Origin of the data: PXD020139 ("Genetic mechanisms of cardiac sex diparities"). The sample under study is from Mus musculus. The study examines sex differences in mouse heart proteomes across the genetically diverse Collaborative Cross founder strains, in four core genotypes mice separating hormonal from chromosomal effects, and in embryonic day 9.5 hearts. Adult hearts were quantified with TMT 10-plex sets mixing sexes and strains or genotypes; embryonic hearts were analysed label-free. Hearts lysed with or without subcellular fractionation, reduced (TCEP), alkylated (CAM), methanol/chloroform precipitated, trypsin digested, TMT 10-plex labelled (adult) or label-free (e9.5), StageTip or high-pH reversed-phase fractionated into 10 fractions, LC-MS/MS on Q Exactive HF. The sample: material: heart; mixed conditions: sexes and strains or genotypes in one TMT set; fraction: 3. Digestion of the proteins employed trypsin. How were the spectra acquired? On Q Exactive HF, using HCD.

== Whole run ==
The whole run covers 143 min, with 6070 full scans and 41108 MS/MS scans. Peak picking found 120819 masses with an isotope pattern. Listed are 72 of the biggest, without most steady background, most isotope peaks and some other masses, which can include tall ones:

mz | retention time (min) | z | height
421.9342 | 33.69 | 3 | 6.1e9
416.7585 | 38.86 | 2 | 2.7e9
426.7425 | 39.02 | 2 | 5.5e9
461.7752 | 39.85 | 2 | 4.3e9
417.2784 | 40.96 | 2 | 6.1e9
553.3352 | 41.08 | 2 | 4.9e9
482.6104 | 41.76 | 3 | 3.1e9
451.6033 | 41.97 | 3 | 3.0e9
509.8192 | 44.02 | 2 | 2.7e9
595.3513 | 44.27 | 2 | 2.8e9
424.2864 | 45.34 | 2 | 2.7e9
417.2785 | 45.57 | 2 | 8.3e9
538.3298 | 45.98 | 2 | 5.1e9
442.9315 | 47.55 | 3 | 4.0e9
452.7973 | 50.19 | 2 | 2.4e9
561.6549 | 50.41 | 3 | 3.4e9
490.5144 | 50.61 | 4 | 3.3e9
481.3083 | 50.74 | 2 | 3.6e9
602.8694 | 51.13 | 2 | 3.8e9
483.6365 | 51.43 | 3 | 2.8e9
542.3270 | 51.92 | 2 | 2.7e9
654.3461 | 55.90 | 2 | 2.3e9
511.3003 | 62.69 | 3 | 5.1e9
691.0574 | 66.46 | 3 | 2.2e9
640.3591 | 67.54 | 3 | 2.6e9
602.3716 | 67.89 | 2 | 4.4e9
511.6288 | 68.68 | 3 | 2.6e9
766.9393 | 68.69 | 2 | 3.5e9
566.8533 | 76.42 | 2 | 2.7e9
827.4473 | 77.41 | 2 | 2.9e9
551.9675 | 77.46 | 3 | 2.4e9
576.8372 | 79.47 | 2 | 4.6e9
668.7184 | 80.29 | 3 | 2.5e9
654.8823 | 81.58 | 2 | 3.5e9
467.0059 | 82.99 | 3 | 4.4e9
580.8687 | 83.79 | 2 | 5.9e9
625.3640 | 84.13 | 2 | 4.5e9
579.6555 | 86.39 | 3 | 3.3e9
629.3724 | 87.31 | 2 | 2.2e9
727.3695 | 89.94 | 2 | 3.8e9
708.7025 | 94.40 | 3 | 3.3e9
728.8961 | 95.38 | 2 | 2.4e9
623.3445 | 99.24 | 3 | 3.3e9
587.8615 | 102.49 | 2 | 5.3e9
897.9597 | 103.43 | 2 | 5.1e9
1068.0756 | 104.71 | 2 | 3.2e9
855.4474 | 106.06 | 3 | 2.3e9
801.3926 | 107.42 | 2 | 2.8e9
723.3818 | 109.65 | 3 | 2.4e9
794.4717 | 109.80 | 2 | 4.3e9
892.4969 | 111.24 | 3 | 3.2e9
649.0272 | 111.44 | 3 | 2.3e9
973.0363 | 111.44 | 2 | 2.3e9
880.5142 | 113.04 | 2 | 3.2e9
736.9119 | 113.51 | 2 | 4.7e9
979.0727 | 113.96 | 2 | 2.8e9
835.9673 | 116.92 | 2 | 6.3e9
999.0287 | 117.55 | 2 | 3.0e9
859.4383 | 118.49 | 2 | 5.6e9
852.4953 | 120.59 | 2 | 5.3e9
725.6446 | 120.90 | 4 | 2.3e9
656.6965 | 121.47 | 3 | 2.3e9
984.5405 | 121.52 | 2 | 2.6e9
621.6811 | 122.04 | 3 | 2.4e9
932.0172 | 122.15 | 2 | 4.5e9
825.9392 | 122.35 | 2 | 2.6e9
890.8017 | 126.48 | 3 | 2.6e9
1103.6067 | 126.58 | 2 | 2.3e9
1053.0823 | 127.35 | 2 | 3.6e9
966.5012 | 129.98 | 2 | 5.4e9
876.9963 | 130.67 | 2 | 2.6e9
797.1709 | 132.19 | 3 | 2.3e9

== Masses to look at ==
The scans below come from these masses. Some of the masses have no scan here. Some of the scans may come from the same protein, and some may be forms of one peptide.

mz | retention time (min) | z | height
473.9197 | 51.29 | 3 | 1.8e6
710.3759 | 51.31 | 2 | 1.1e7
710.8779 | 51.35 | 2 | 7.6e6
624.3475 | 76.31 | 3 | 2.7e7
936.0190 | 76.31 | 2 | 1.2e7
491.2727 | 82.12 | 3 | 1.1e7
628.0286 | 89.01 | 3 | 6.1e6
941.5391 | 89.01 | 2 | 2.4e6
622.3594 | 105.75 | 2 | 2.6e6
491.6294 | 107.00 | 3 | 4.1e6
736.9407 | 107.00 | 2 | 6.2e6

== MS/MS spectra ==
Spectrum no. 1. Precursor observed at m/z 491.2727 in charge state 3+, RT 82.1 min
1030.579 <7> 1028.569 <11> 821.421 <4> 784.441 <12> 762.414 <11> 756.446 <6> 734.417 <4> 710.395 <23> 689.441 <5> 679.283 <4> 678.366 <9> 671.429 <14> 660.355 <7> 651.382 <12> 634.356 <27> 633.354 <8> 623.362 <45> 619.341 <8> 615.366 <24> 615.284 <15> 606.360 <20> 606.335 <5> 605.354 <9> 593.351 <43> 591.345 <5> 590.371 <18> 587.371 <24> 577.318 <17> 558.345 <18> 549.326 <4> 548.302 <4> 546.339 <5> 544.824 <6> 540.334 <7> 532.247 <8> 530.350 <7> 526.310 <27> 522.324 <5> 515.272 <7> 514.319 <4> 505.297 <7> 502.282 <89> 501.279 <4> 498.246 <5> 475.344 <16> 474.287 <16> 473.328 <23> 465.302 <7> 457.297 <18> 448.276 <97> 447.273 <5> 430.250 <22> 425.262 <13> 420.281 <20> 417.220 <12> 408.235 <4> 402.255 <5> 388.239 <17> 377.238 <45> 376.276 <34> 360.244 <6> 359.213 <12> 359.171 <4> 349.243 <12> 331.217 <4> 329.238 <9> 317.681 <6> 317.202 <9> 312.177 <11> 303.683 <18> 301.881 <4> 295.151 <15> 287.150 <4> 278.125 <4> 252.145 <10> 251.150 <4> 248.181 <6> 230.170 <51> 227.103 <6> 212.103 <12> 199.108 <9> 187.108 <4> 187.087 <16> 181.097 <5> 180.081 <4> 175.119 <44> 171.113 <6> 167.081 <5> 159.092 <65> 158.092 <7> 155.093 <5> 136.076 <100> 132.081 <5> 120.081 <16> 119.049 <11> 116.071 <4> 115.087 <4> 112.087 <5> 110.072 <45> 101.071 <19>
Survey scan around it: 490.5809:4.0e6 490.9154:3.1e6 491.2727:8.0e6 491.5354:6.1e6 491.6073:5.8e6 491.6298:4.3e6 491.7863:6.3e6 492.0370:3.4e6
Assignments:
ion	m/z
y1	175.119
y2	312.177
y3	425.262
y4	526.310
y5	623.362
y6	710.395
b1	377.238
b2	448.276
b3	634.356
b4	762.414
y1-NH3	158.092
y2-NH3	295.151
y3-NH3	408.235
y5-H2O	605.354
y5-NH3	606.335
y7-NH3	821.421
a1	349.243
a2	420.281
a3	606.360
a4	734.417
immonium Q	101.071
immonium H	110.072
immonium R-NH3	112.087
immonium F	120.081
immonium W	159.092
tag ion	230.170
Best candidate: [+229.1629]-FAWQSPTIHR - very strong
From: Sorbin and SH3 domain containing 1 (Sorbs1, A0A668KLG2)

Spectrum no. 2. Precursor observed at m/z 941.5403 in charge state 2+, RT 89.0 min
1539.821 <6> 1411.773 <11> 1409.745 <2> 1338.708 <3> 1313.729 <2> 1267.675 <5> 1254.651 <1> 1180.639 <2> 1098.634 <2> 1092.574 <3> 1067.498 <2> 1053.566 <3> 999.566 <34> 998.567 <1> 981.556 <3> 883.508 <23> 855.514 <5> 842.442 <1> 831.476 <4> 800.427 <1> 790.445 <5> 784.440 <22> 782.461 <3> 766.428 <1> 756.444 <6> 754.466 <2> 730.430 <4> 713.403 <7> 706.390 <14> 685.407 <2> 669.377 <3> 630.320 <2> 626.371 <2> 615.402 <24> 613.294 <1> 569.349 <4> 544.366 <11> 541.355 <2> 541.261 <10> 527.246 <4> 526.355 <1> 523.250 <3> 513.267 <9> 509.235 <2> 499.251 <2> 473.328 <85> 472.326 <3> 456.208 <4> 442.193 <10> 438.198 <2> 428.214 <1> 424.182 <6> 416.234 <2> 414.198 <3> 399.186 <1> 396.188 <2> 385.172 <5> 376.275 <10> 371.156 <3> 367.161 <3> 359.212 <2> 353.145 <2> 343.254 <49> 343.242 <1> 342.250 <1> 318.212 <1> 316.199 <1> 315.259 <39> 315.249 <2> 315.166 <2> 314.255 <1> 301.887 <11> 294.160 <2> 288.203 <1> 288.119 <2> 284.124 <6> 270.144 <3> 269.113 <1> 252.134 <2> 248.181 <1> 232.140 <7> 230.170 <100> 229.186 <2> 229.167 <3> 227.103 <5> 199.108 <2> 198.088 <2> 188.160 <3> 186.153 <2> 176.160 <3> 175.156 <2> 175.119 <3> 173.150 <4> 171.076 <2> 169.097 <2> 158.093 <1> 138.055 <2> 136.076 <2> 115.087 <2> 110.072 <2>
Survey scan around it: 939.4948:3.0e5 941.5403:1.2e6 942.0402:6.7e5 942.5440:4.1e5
Assignments:
ion	m/z
y1	376.275
y2	473.328
y3	544.366
y4	615.402
y5	730.430
y6	831.476
y8	999.566
y9	1098.634
y12	1313.729
y14	1539.821
b1	343.254
b3	569.349
b4	626.371
b5	713.403
b6	784.440
b7	883.508
b11	1267.675
b12	1338.708
b13	1409.745
y3-H2O	526.355
y8-H2O	981.556
b6-H2O	766.428
a1	315.259
a3	541.355
a5	685.407
a6	756.444
a7	855.514
PA internal	169.097
PE-CO internal	199.108
PE internal	227.103
PAT-H2O internal	252.134
PAT internal	270.144
PEG internal	284.124
ATD internal	288.119
GSAV internal	315.166
PEGS internal	371.156
PATD internal	385.172
PEGSA internal	442.193
PATDA internal	456.208
PATDAA internal	527.246
PEGSAV internal	541.261
tag ion	230.170
Best candidate: [+229.1629]-IPEGSAVPATDAAPK[+229.1629] - very strong
From: Septin-9 (Septin9, Q80UG5)

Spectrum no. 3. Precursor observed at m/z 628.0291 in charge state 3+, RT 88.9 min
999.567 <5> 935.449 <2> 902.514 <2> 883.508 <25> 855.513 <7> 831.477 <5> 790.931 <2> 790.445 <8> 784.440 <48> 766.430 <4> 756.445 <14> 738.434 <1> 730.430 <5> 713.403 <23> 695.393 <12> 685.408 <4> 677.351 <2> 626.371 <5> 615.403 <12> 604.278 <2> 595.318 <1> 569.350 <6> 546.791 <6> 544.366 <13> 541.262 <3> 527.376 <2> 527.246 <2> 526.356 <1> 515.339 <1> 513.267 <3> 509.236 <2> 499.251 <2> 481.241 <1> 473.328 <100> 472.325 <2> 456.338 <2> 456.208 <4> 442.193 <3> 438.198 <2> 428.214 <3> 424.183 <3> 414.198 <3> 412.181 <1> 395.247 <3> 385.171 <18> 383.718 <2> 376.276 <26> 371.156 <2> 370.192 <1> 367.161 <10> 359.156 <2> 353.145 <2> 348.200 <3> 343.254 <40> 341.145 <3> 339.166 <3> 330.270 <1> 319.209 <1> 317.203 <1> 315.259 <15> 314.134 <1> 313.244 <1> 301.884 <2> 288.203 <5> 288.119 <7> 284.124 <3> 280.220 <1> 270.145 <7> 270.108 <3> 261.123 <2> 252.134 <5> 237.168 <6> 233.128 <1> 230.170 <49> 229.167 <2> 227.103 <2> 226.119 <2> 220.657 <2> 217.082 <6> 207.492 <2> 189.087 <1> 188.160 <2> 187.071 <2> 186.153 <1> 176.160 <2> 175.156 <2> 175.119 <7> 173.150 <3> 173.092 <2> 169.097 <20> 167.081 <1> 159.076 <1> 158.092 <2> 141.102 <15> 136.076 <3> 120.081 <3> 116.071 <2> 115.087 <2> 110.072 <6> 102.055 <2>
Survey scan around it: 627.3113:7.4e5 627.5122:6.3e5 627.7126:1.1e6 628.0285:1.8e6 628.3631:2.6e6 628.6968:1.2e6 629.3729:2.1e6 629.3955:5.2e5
Same neutral mass as scan 2, in a different charge state and at about the same time. The peaks in common include scan 2's b7, y1, y2, y3, y4, y5, y6 and y8.
Assignments:
ion	m/z
y1	376.276
y2	473.328
y2++	237.168
y3	544.366
y4	615.403
y5	730.430
y6	831.477
y7	902.514
y8	999.567
b1	343.254
b3	569.350
b4	626.371
b5	713.403
b6	784.440
b7	883.508
y3-H2O	526.356
b5-H2O	695.393
b6-H2O	766.430
a1	315.259
a5	685.408
a6	756.445
a7	855.513
PA-CO internal	141.102
SA internal	159.076
PA internal	169.097
AT internal	173.092
EG internal	187.071
TD-CO internal	189.087
TD internal	217.082
PE internal	227.103
PAT-H2O internal	252.134
ATD-H2O internal	270.108
PAT internal	270.145
PEG internal	284.124
ATD internal	288.119
ATDA internal	359.156
PEGS internal	371.156
PATD internal	385.171
PEGSA internal	442.193
PATDA internal	456.208
PATDAA internal	527.246
PEGSAV internal	541.262
immonium E	102.055
tag ion	230.170
Best candidate: [+229.1629]-IPEGSAVPATDAAPK[+229.1629] - very strong
From: Septin-9 (Septin9, Q80UG5)

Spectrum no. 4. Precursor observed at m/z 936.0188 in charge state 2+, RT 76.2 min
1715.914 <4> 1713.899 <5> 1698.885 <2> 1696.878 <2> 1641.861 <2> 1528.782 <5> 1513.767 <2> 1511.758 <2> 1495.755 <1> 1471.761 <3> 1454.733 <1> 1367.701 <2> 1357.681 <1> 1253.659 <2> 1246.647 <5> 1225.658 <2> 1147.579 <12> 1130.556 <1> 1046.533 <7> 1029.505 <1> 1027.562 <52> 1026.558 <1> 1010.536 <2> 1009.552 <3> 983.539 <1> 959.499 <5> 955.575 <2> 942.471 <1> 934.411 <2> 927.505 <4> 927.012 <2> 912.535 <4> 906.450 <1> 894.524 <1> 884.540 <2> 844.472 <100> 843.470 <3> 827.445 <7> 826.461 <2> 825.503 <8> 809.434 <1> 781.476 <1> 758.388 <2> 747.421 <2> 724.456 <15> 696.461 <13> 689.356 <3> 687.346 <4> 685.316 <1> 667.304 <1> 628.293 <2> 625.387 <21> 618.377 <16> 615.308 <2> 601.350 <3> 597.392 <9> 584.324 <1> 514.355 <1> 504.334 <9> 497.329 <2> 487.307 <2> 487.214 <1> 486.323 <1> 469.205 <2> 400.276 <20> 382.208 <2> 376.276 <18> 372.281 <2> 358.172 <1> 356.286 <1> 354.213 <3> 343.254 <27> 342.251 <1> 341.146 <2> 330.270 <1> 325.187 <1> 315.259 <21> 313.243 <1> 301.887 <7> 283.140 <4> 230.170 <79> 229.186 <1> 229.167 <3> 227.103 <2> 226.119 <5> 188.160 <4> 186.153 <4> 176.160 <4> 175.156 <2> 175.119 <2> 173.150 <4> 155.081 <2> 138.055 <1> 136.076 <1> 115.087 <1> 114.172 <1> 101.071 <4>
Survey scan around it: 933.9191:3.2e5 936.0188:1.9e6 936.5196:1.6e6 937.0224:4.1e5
Assignments:
ion	m/z
y1	376.276
y2	504.334
y3	618.377
y4	747.421
y5	844.472
y6	959.499
y7	1046.533
y8	1147.579
y9	1246.647
y11	1471.761
y12	1528.782
b1	343.254
b2	400.276
b3	497.329
b4	625.387
b5	724.456
b6	825.503
b7	912.535
b8	1027.562
b10	1253.659
b11	1367.701
b12	1495.755
y2-H2O	486.323
y2-NH3	487.307
y3-NH3	601.350
y5-H2O	826.461
y5-NH3	827.445
y6-NH3	942.471
y7-NH3	1029.505
y8-NH3	1130.556
y9-NH3++	615.308
y10-NH3	1357.681
y11-NH3	1454.733
y12-NH3	1511.758
b7-H2O	894.524
b8-H2O	1009.552
b8-NH3	1010.536
a1	315.259
a2	372.281
a4	597.392
a5	696.461
a7	884.540
a10	1225.658
precursor-H2O++	927.012
precursor-NH3++	927.505
GP internal	155.081
PQ internal	226.119
PE internal	227.103
GPQ internal	283.140
PQV internal	325.187
PEN internal	341.146
GPQV internal	382.208
PENQ internal	469.205
PQVTSD internal	628.293
immonium Q	101.071
tag ion	230.170
Best candidate: [+229.1629]-LGPQVTSDPENQK[+229.1629] - very strong
From: Sorbin and SH3 domain containing 1 (Sorbs1, A0A668KLG2)

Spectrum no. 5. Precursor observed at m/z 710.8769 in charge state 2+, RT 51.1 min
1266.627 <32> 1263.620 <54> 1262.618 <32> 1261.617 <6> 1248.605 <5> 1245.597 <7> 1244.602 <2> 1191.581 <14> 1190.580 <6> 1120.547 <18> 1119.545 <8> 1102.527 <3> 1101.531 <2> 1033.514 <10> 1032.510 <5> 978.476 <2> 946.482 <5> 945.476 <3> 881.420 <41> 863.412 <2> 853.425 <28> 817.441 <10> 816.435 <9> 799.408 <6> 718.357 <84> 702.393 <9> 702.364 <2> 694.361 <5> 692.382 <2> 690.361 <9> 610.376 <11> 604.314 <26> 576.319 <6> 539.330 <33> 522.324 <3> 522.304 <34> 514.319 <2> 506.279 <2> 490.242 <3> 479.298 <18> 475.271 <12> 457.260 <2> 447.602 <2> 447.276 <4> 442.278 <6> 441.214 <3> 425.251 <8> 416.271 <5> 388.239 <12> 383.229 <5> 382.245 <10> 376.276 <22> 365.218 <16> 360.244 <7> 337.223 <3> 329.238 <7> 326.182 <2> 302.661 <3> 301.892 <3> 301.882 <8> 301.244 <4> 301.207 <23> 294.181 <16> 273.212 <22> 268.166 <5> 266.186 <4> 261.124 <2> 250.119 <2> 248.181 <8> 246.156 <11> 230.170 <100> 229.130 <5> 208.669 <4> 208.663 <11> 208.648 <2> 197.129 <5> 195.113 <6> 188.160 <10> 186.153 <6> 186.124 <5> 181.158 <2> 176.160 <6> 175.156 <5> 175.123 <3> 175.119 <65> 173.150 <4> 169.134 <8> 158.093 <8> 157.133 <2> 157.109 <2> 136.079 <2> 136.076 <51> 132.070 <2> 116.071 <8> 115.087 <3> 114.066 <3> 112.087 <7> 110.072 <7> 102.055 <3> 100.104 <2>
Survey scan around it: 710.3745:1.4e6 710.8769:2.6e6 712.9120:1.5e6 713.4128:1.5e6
Assignments:
ion	m/z
y1	175.119
y2	246.156
y4	442.278
y5	539.330
y6	702.393
y7	816.435
y8	945.476
y9	1032.510
y10	1119.545
b1	301.207
b2	388.239
b3	475.271
b4	604.314
b5	718.357
b6	881.420
b7	978.476
y1-H2O	157.109
y1-NH3	158.093
y2-NH3	229.130
y4-NH3	425.251
y5-NH3	522.304
y7-NH3	799.408
y10-H2O	1101.531
b3-H2O	457.260
b6-H2O	863.412
a1	273.212
a2	360.244
a3	447.276
a4	576.319
a5	690.361
a6	853.425
PV-CO internal	169.134
PP internal	195.113
PV internal	197.129
YP internal	261.124
PVA internal	268.166
PPV internal	294.181
PPVA internal	365.218
immonium E	102.055
immonium R-NH3	112.087
immonium Y	136.076
tag ion	230.170
y7 iso1	817.441
y8 iso1	946.482
y9 iso1	1033.514
y10-H2O iso1	1102.527
y10 iso1	1120.547
Best candidate: [+229.1629]-ASSENYPPVAR selected as M+1 - very strong
From: Sorbin and SH3 domain containing 1 (Sorbs1, A0A668KLG2)

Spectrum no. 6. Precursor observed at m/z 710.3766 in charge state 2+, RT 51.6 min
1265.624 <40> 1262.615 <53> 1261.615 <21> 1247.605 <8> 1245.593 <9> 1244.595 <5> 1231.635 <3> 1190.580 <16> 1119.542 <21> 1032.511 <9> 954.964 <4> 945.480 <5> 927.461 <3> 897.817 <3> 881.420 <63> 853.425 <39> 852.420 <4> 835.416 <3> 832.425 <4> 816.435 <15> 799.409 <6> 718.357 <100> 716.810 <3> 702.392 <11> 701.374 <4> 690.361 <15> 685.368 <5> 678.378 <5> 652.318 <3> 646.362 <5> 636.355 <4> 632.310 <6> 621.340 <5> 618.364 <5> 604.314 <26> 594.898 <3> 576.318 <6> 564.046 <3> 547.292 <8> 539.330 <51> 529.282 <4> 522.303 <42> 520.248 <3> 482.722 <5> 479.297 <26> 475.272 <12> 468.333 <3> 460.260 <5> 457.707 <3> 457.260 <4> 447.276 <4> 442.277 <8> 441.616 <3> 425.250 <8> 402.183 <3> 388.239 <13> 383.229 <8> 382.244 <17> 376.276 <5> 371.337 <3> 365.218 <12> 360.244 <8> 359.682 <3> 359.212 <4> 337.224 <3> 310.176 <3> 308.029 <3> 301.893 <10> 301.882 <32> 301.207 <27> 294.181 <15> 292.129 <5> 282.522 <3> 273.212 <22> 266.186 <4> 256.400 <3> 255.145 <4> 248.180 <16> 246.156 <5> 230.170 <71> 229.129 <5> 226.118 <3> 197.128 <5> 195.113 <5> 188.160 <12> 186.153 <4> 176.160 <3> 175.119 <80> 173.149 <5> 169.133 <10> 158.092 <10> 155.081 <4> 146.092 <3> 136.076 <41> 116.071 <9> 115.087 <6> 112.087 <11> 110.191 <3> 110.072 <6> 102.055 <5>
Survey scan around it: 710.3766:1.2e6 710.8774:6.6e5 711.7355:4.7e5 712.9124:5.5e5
Assignments:
ion	m/z
y1	175.119
y2	246.156
y4	442.277
y5	539.330
y6	702.392
y7	816.435
y8	945.480
y9	1032.511
y10	1119.542
b1	301.207
b2	388.239
b3	475.272
b4	604.314
b5	718.357
b6	881.420
y1-NH3	158.092
y2-NH3	229.129
y4-NH3	425.250
y5-NH3	522.303
y6-NH3	685.368
y7-NH3	799.409
y8-H2O	927.461
b3-H2O	457.260
a1	273.212
a2	360.244
a3	447.276
a4	576.318
a5	690.361
a6	853.425
precursor-H2O++	701.374
PV-CO internal	169.133
PP internal	195.113
PV internal	197.128
PPV internal	294.181
PPVA internal	365.218
immonium E	102.055
immonium R-NH3	112.087
immonium Y	136.076
tag ion	230.170
Best candidate: [+229.1629]-ASSENYPPVAR - very strong
From: Sorbin and SH3 domain containing 1 (Sorbs1, A0A668KLG2)

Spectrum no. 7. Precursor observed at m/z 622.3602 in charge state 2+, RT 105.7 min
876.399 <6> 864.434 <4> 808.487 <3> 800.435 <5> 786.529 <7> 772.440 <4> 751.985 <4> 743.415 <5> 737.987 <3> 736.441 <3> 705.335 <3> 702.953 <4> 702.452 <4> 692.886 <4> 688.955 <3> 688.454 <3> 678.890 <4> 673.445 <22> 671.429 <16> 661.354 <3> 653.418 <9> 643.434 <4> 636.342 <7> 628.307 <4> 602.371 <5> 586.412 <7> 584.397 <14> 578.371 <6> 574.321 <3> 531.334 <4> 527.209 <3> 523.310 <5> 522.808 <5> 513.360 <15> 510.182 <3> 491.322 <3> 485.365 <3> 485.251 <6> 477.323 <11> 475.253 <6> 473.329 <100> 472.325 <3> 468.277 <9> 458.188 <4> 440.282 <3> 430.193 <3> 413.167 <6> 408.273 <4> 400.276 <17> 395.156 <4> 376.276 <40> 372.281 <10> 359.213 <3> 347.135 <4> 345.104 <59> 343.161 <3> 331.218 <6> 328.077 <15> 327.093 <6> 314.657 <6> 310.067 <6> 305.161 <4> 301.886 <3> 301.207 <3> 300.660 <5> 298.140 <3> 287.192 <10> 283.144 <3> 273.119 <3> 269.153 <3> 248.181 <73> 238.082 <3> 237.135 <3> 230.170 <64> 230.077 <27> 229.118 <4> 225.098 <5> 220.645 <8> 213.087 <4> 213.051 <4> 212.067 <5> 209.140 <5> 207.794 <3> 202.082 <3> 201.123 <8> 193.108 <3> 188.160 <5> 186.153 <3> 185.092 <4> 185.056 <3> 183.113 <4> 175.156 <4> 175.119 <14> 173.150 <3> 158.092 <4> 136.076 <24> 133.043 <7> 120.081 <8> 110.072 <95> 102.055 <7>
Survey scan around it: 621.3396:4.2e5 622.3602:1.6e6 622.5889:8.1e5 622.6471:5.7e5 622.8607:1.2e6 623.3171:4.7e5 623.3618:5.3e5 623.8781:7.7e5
Assignments:
ion	m/z
y1	376.276
y2	473.329
y3	586.412
y4	673.445
y5	786.529
b2	230.077
b3	345.104
b4	458.188
b2-H2O	212.067
b2-NH3	213.051
b3-H2O	327.093
b3-NH3	328.077
a2	202.082
a4	430.193
NDL internal	343.161
tag ion	230.170
Best candidate: DNDLISLPK[+229.1629] - very strong
From: Ras suppressor protein 1 (Rsu1, Q01730)

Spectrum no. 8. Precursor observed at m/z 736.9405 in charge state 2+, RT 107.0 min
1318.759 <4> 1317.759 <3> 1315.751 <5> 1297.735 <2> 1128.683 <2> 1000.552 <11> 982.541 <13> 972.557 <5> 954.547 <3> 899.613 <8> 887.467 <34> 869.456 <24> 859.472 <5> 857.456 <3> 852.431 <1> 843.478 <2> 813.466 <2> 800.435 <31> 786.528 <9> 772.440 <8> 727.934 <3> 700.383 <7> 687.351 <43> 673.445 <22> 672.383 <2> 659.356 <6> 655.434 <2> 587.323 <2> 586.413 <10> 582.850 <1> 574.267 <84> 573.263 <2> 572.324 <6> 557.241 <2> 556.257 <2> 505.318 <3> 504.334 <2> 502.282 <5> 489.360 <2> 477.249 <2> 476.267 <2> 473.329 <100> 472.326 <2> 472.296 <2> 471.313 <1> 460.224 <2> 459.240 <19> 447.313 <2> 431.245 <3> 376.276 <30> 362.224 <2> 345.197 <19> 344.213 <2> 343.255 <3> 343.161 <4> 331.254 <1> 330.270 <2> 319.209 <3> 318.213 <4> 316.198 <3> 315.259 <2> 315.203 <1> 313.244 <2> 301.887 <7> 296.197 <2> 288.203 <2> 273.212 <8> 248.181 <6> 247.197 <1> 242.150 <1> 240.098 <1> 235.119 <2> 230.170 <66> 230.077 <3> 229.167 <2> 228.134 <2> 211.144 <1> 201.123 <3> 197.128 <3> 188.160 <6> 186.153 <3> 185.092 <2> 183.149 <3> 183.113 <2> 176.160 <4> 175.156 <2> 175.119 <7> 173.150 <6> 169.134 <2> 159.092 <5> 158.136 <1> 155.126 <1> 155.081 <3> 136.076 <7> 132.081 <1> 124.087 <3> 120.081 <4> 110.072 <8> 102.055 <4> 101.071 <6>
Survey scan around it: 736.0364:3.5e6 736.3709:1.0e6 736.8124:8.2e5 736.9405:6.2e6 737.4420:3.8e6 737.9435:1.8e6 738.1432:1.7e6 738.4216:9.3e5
Relative to scan 7, this peptide measures about 229.16 Da heavier. Shared peaks include that scan's y1, y2, y3, y4 and y5. Shifted by that mass: scan 7's b2 to 459.240, b3 to 574.267, b4 to 687.351.
Assignments:
ion	m/z
y1	376.276
y2	473.329
y3	586.413
y4	673.445
y5	786.528
y6	899.613
y8	1128.683
b1	345.197
b2	459.240
b3	574.267
b4	687.351
b5	800.435
b6	887.467
b7	1000.552
y4-H2O	655.434
b3-H2O	556.257
b3-NH3	557.241
b6-H2O	869.456
b7-H2O	982.541
a2	431.245
a4	659.356
a5	772.440
a6	859.472
a7	972.557
precursor-H2O++	727.934
IS-H2O internal	183.113
LP-CO internal	183.149
IS internal	201.123
LP internal	211.144
ND internal	230.077
NDL internal	343.161
tag ion	230.170
Best candidate: [+229.1629]-DNDLISLPK[+229.1629] - very strong
From: Ras suppressor protein 1 (Rsu1, Q01730)

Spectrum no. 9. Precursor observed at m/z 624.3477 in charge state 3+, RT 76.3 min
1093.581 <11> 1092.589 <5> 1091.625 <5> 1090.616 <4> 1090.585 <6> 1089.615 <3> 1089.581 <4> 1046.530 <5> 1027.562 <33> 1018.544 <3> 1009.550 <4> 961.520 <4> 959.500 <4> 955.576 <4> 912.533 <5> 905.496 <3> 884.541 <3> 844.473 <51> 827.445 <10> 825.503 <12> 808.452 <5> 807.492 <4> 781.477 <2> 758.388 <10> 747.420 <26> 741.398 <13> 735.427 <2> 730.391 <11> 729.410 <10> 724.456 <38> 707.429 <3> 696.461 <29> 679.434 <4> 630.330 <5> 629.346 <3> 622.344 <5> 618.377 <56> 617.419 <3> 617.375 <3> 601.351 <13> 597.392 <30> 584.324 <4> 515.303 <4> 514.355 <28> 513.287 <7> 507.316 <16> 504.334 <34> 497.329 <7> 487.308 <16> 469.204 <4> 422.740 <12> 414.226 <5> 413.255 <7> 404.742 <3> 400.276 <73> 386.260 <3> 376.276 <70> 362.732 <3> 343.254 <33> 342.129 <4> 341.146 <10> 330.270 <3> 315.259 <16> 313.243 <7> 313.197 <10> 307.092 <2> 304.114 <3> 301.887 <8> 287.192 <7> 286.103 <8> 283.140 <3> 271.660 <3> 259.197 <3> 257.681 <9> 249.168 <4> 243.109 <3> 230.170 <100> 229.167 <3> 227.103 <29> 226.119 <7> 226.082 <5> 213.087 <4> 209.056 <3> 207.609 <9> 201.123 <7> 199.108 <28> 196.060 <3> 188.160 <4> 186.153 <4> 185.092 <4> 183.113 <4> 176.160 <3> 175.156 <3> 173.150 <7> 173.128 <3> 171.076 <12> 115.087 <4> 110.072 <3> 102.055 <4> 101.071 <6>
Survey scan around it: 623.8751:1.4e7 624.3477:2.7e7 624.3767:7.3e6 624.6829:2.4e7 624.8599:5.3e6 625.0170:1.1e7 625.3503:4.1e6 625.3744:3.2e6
The same neutral mass as scan 4, at another charge and at about the same time. Shared peaks include scan 4's b8, y1, y2, y3, y4, y5, y6 and y7.
Assignments:
ion	m/z
y1	376.276
y2	504.334
y3	618.377
y4	747.420
y5	844.473
y5++	422.740
y6	959.500
y7	1046.530
b1	343.254
b2	400.276
b3	497.329
b5	724.456
b6	825.503
b7	912.533
b8	1027.562
y2-NH3	487.308
y3-NH3	601.351
y4-H2O	729.410
y4-NH3	730.391
y5-NH3	827.445
y5-NH3++	414.226
b5-NH3	707.429
b6-H2O	807.492
b8-H2O	1009.550
a1	315.259
a5	696.461
a7	884.541
VT-CO internal	173.128
VT-H2O internal	183.113
DP-CO internal	185.092
PE-CO internal	199.108
VT internal	201.123
DP internal	213.087
PQ internal	226.119
PE internal	227.103
NQ internal	243.109
GPQ internal	283.140
TSD-H2O internal	286.103
TSD internal	304.114
PEN internal	341.146
DPE internal	342.129
PENQ internal	469.204
immonium Q	101.071
immonium E	102.055
tag ion	230.170
Best candidate: [+229.1629]-LGPQVTSDPENQK[+229.1629] - very strong
From: Sorbin and SH3 domain containing 1 (Sorbs1, A0A668KLG2)
Apparently also in the isolation window: [+229.1629]-LGDDQLK[+229.1629], charge 2, m/z 623.88; its peaks: b3 515.303, y3 617.419, b4 630.330, b5 758.388

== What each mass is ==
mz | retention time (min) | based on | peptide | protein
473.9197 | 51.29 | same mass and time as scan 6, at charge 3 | [+229.1629]-ASSENYPPVAR | Sorbs1
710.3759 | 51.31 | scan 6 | [+229.1629]-ASSENYPPVAR | Sorbs1
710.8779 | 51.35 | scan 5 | [+229.1629]-ASSENYPPVAR selected as M+1 | Sorbs1
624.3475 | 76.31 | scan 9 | [+229.1629]-LGPQVTSDPENQK[+229.1629] | Sorbs1
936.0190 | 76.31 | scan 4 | [+229.1629]-LGPQVTSDPENQK[+229.1629] | Sorbs1
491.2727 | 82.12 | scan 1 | [+229.1629]-FAWQSPTIHR | Sorbs1
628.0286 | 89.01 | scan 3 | [+229.1629]-IPEGSAVPATDAAPK[+229.1629] | Septin9
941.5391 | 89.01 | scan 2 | [+229.1629]-IPEGSAVPATDAAPK[+229.1629] | Septin9
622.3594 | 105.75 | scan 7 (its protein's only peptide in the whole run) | DNDLISLPK[+229.1629] | Rsu1 (rests on one peptide)
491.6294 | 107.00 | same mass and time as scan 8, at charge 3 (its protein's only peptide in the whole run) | [+229.1629]-DNDLISLPK[+229.1629] | Rsu1 (rests on one peptide)
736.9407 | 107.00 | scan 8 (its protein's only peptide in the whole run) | [+229.1629]-DNDLISLPK[+229.1629] | Rsu1 (rests on one peptide)

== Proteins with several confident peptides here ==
- Scans 1, 4, 5, 6 and 9: 3 peptides of Sorbin and SH3 domain containing 1 (Sorbs1, A0A668KLG2). These scans cover residues 53-62, 169-179 and 254-266 of its 352 residues.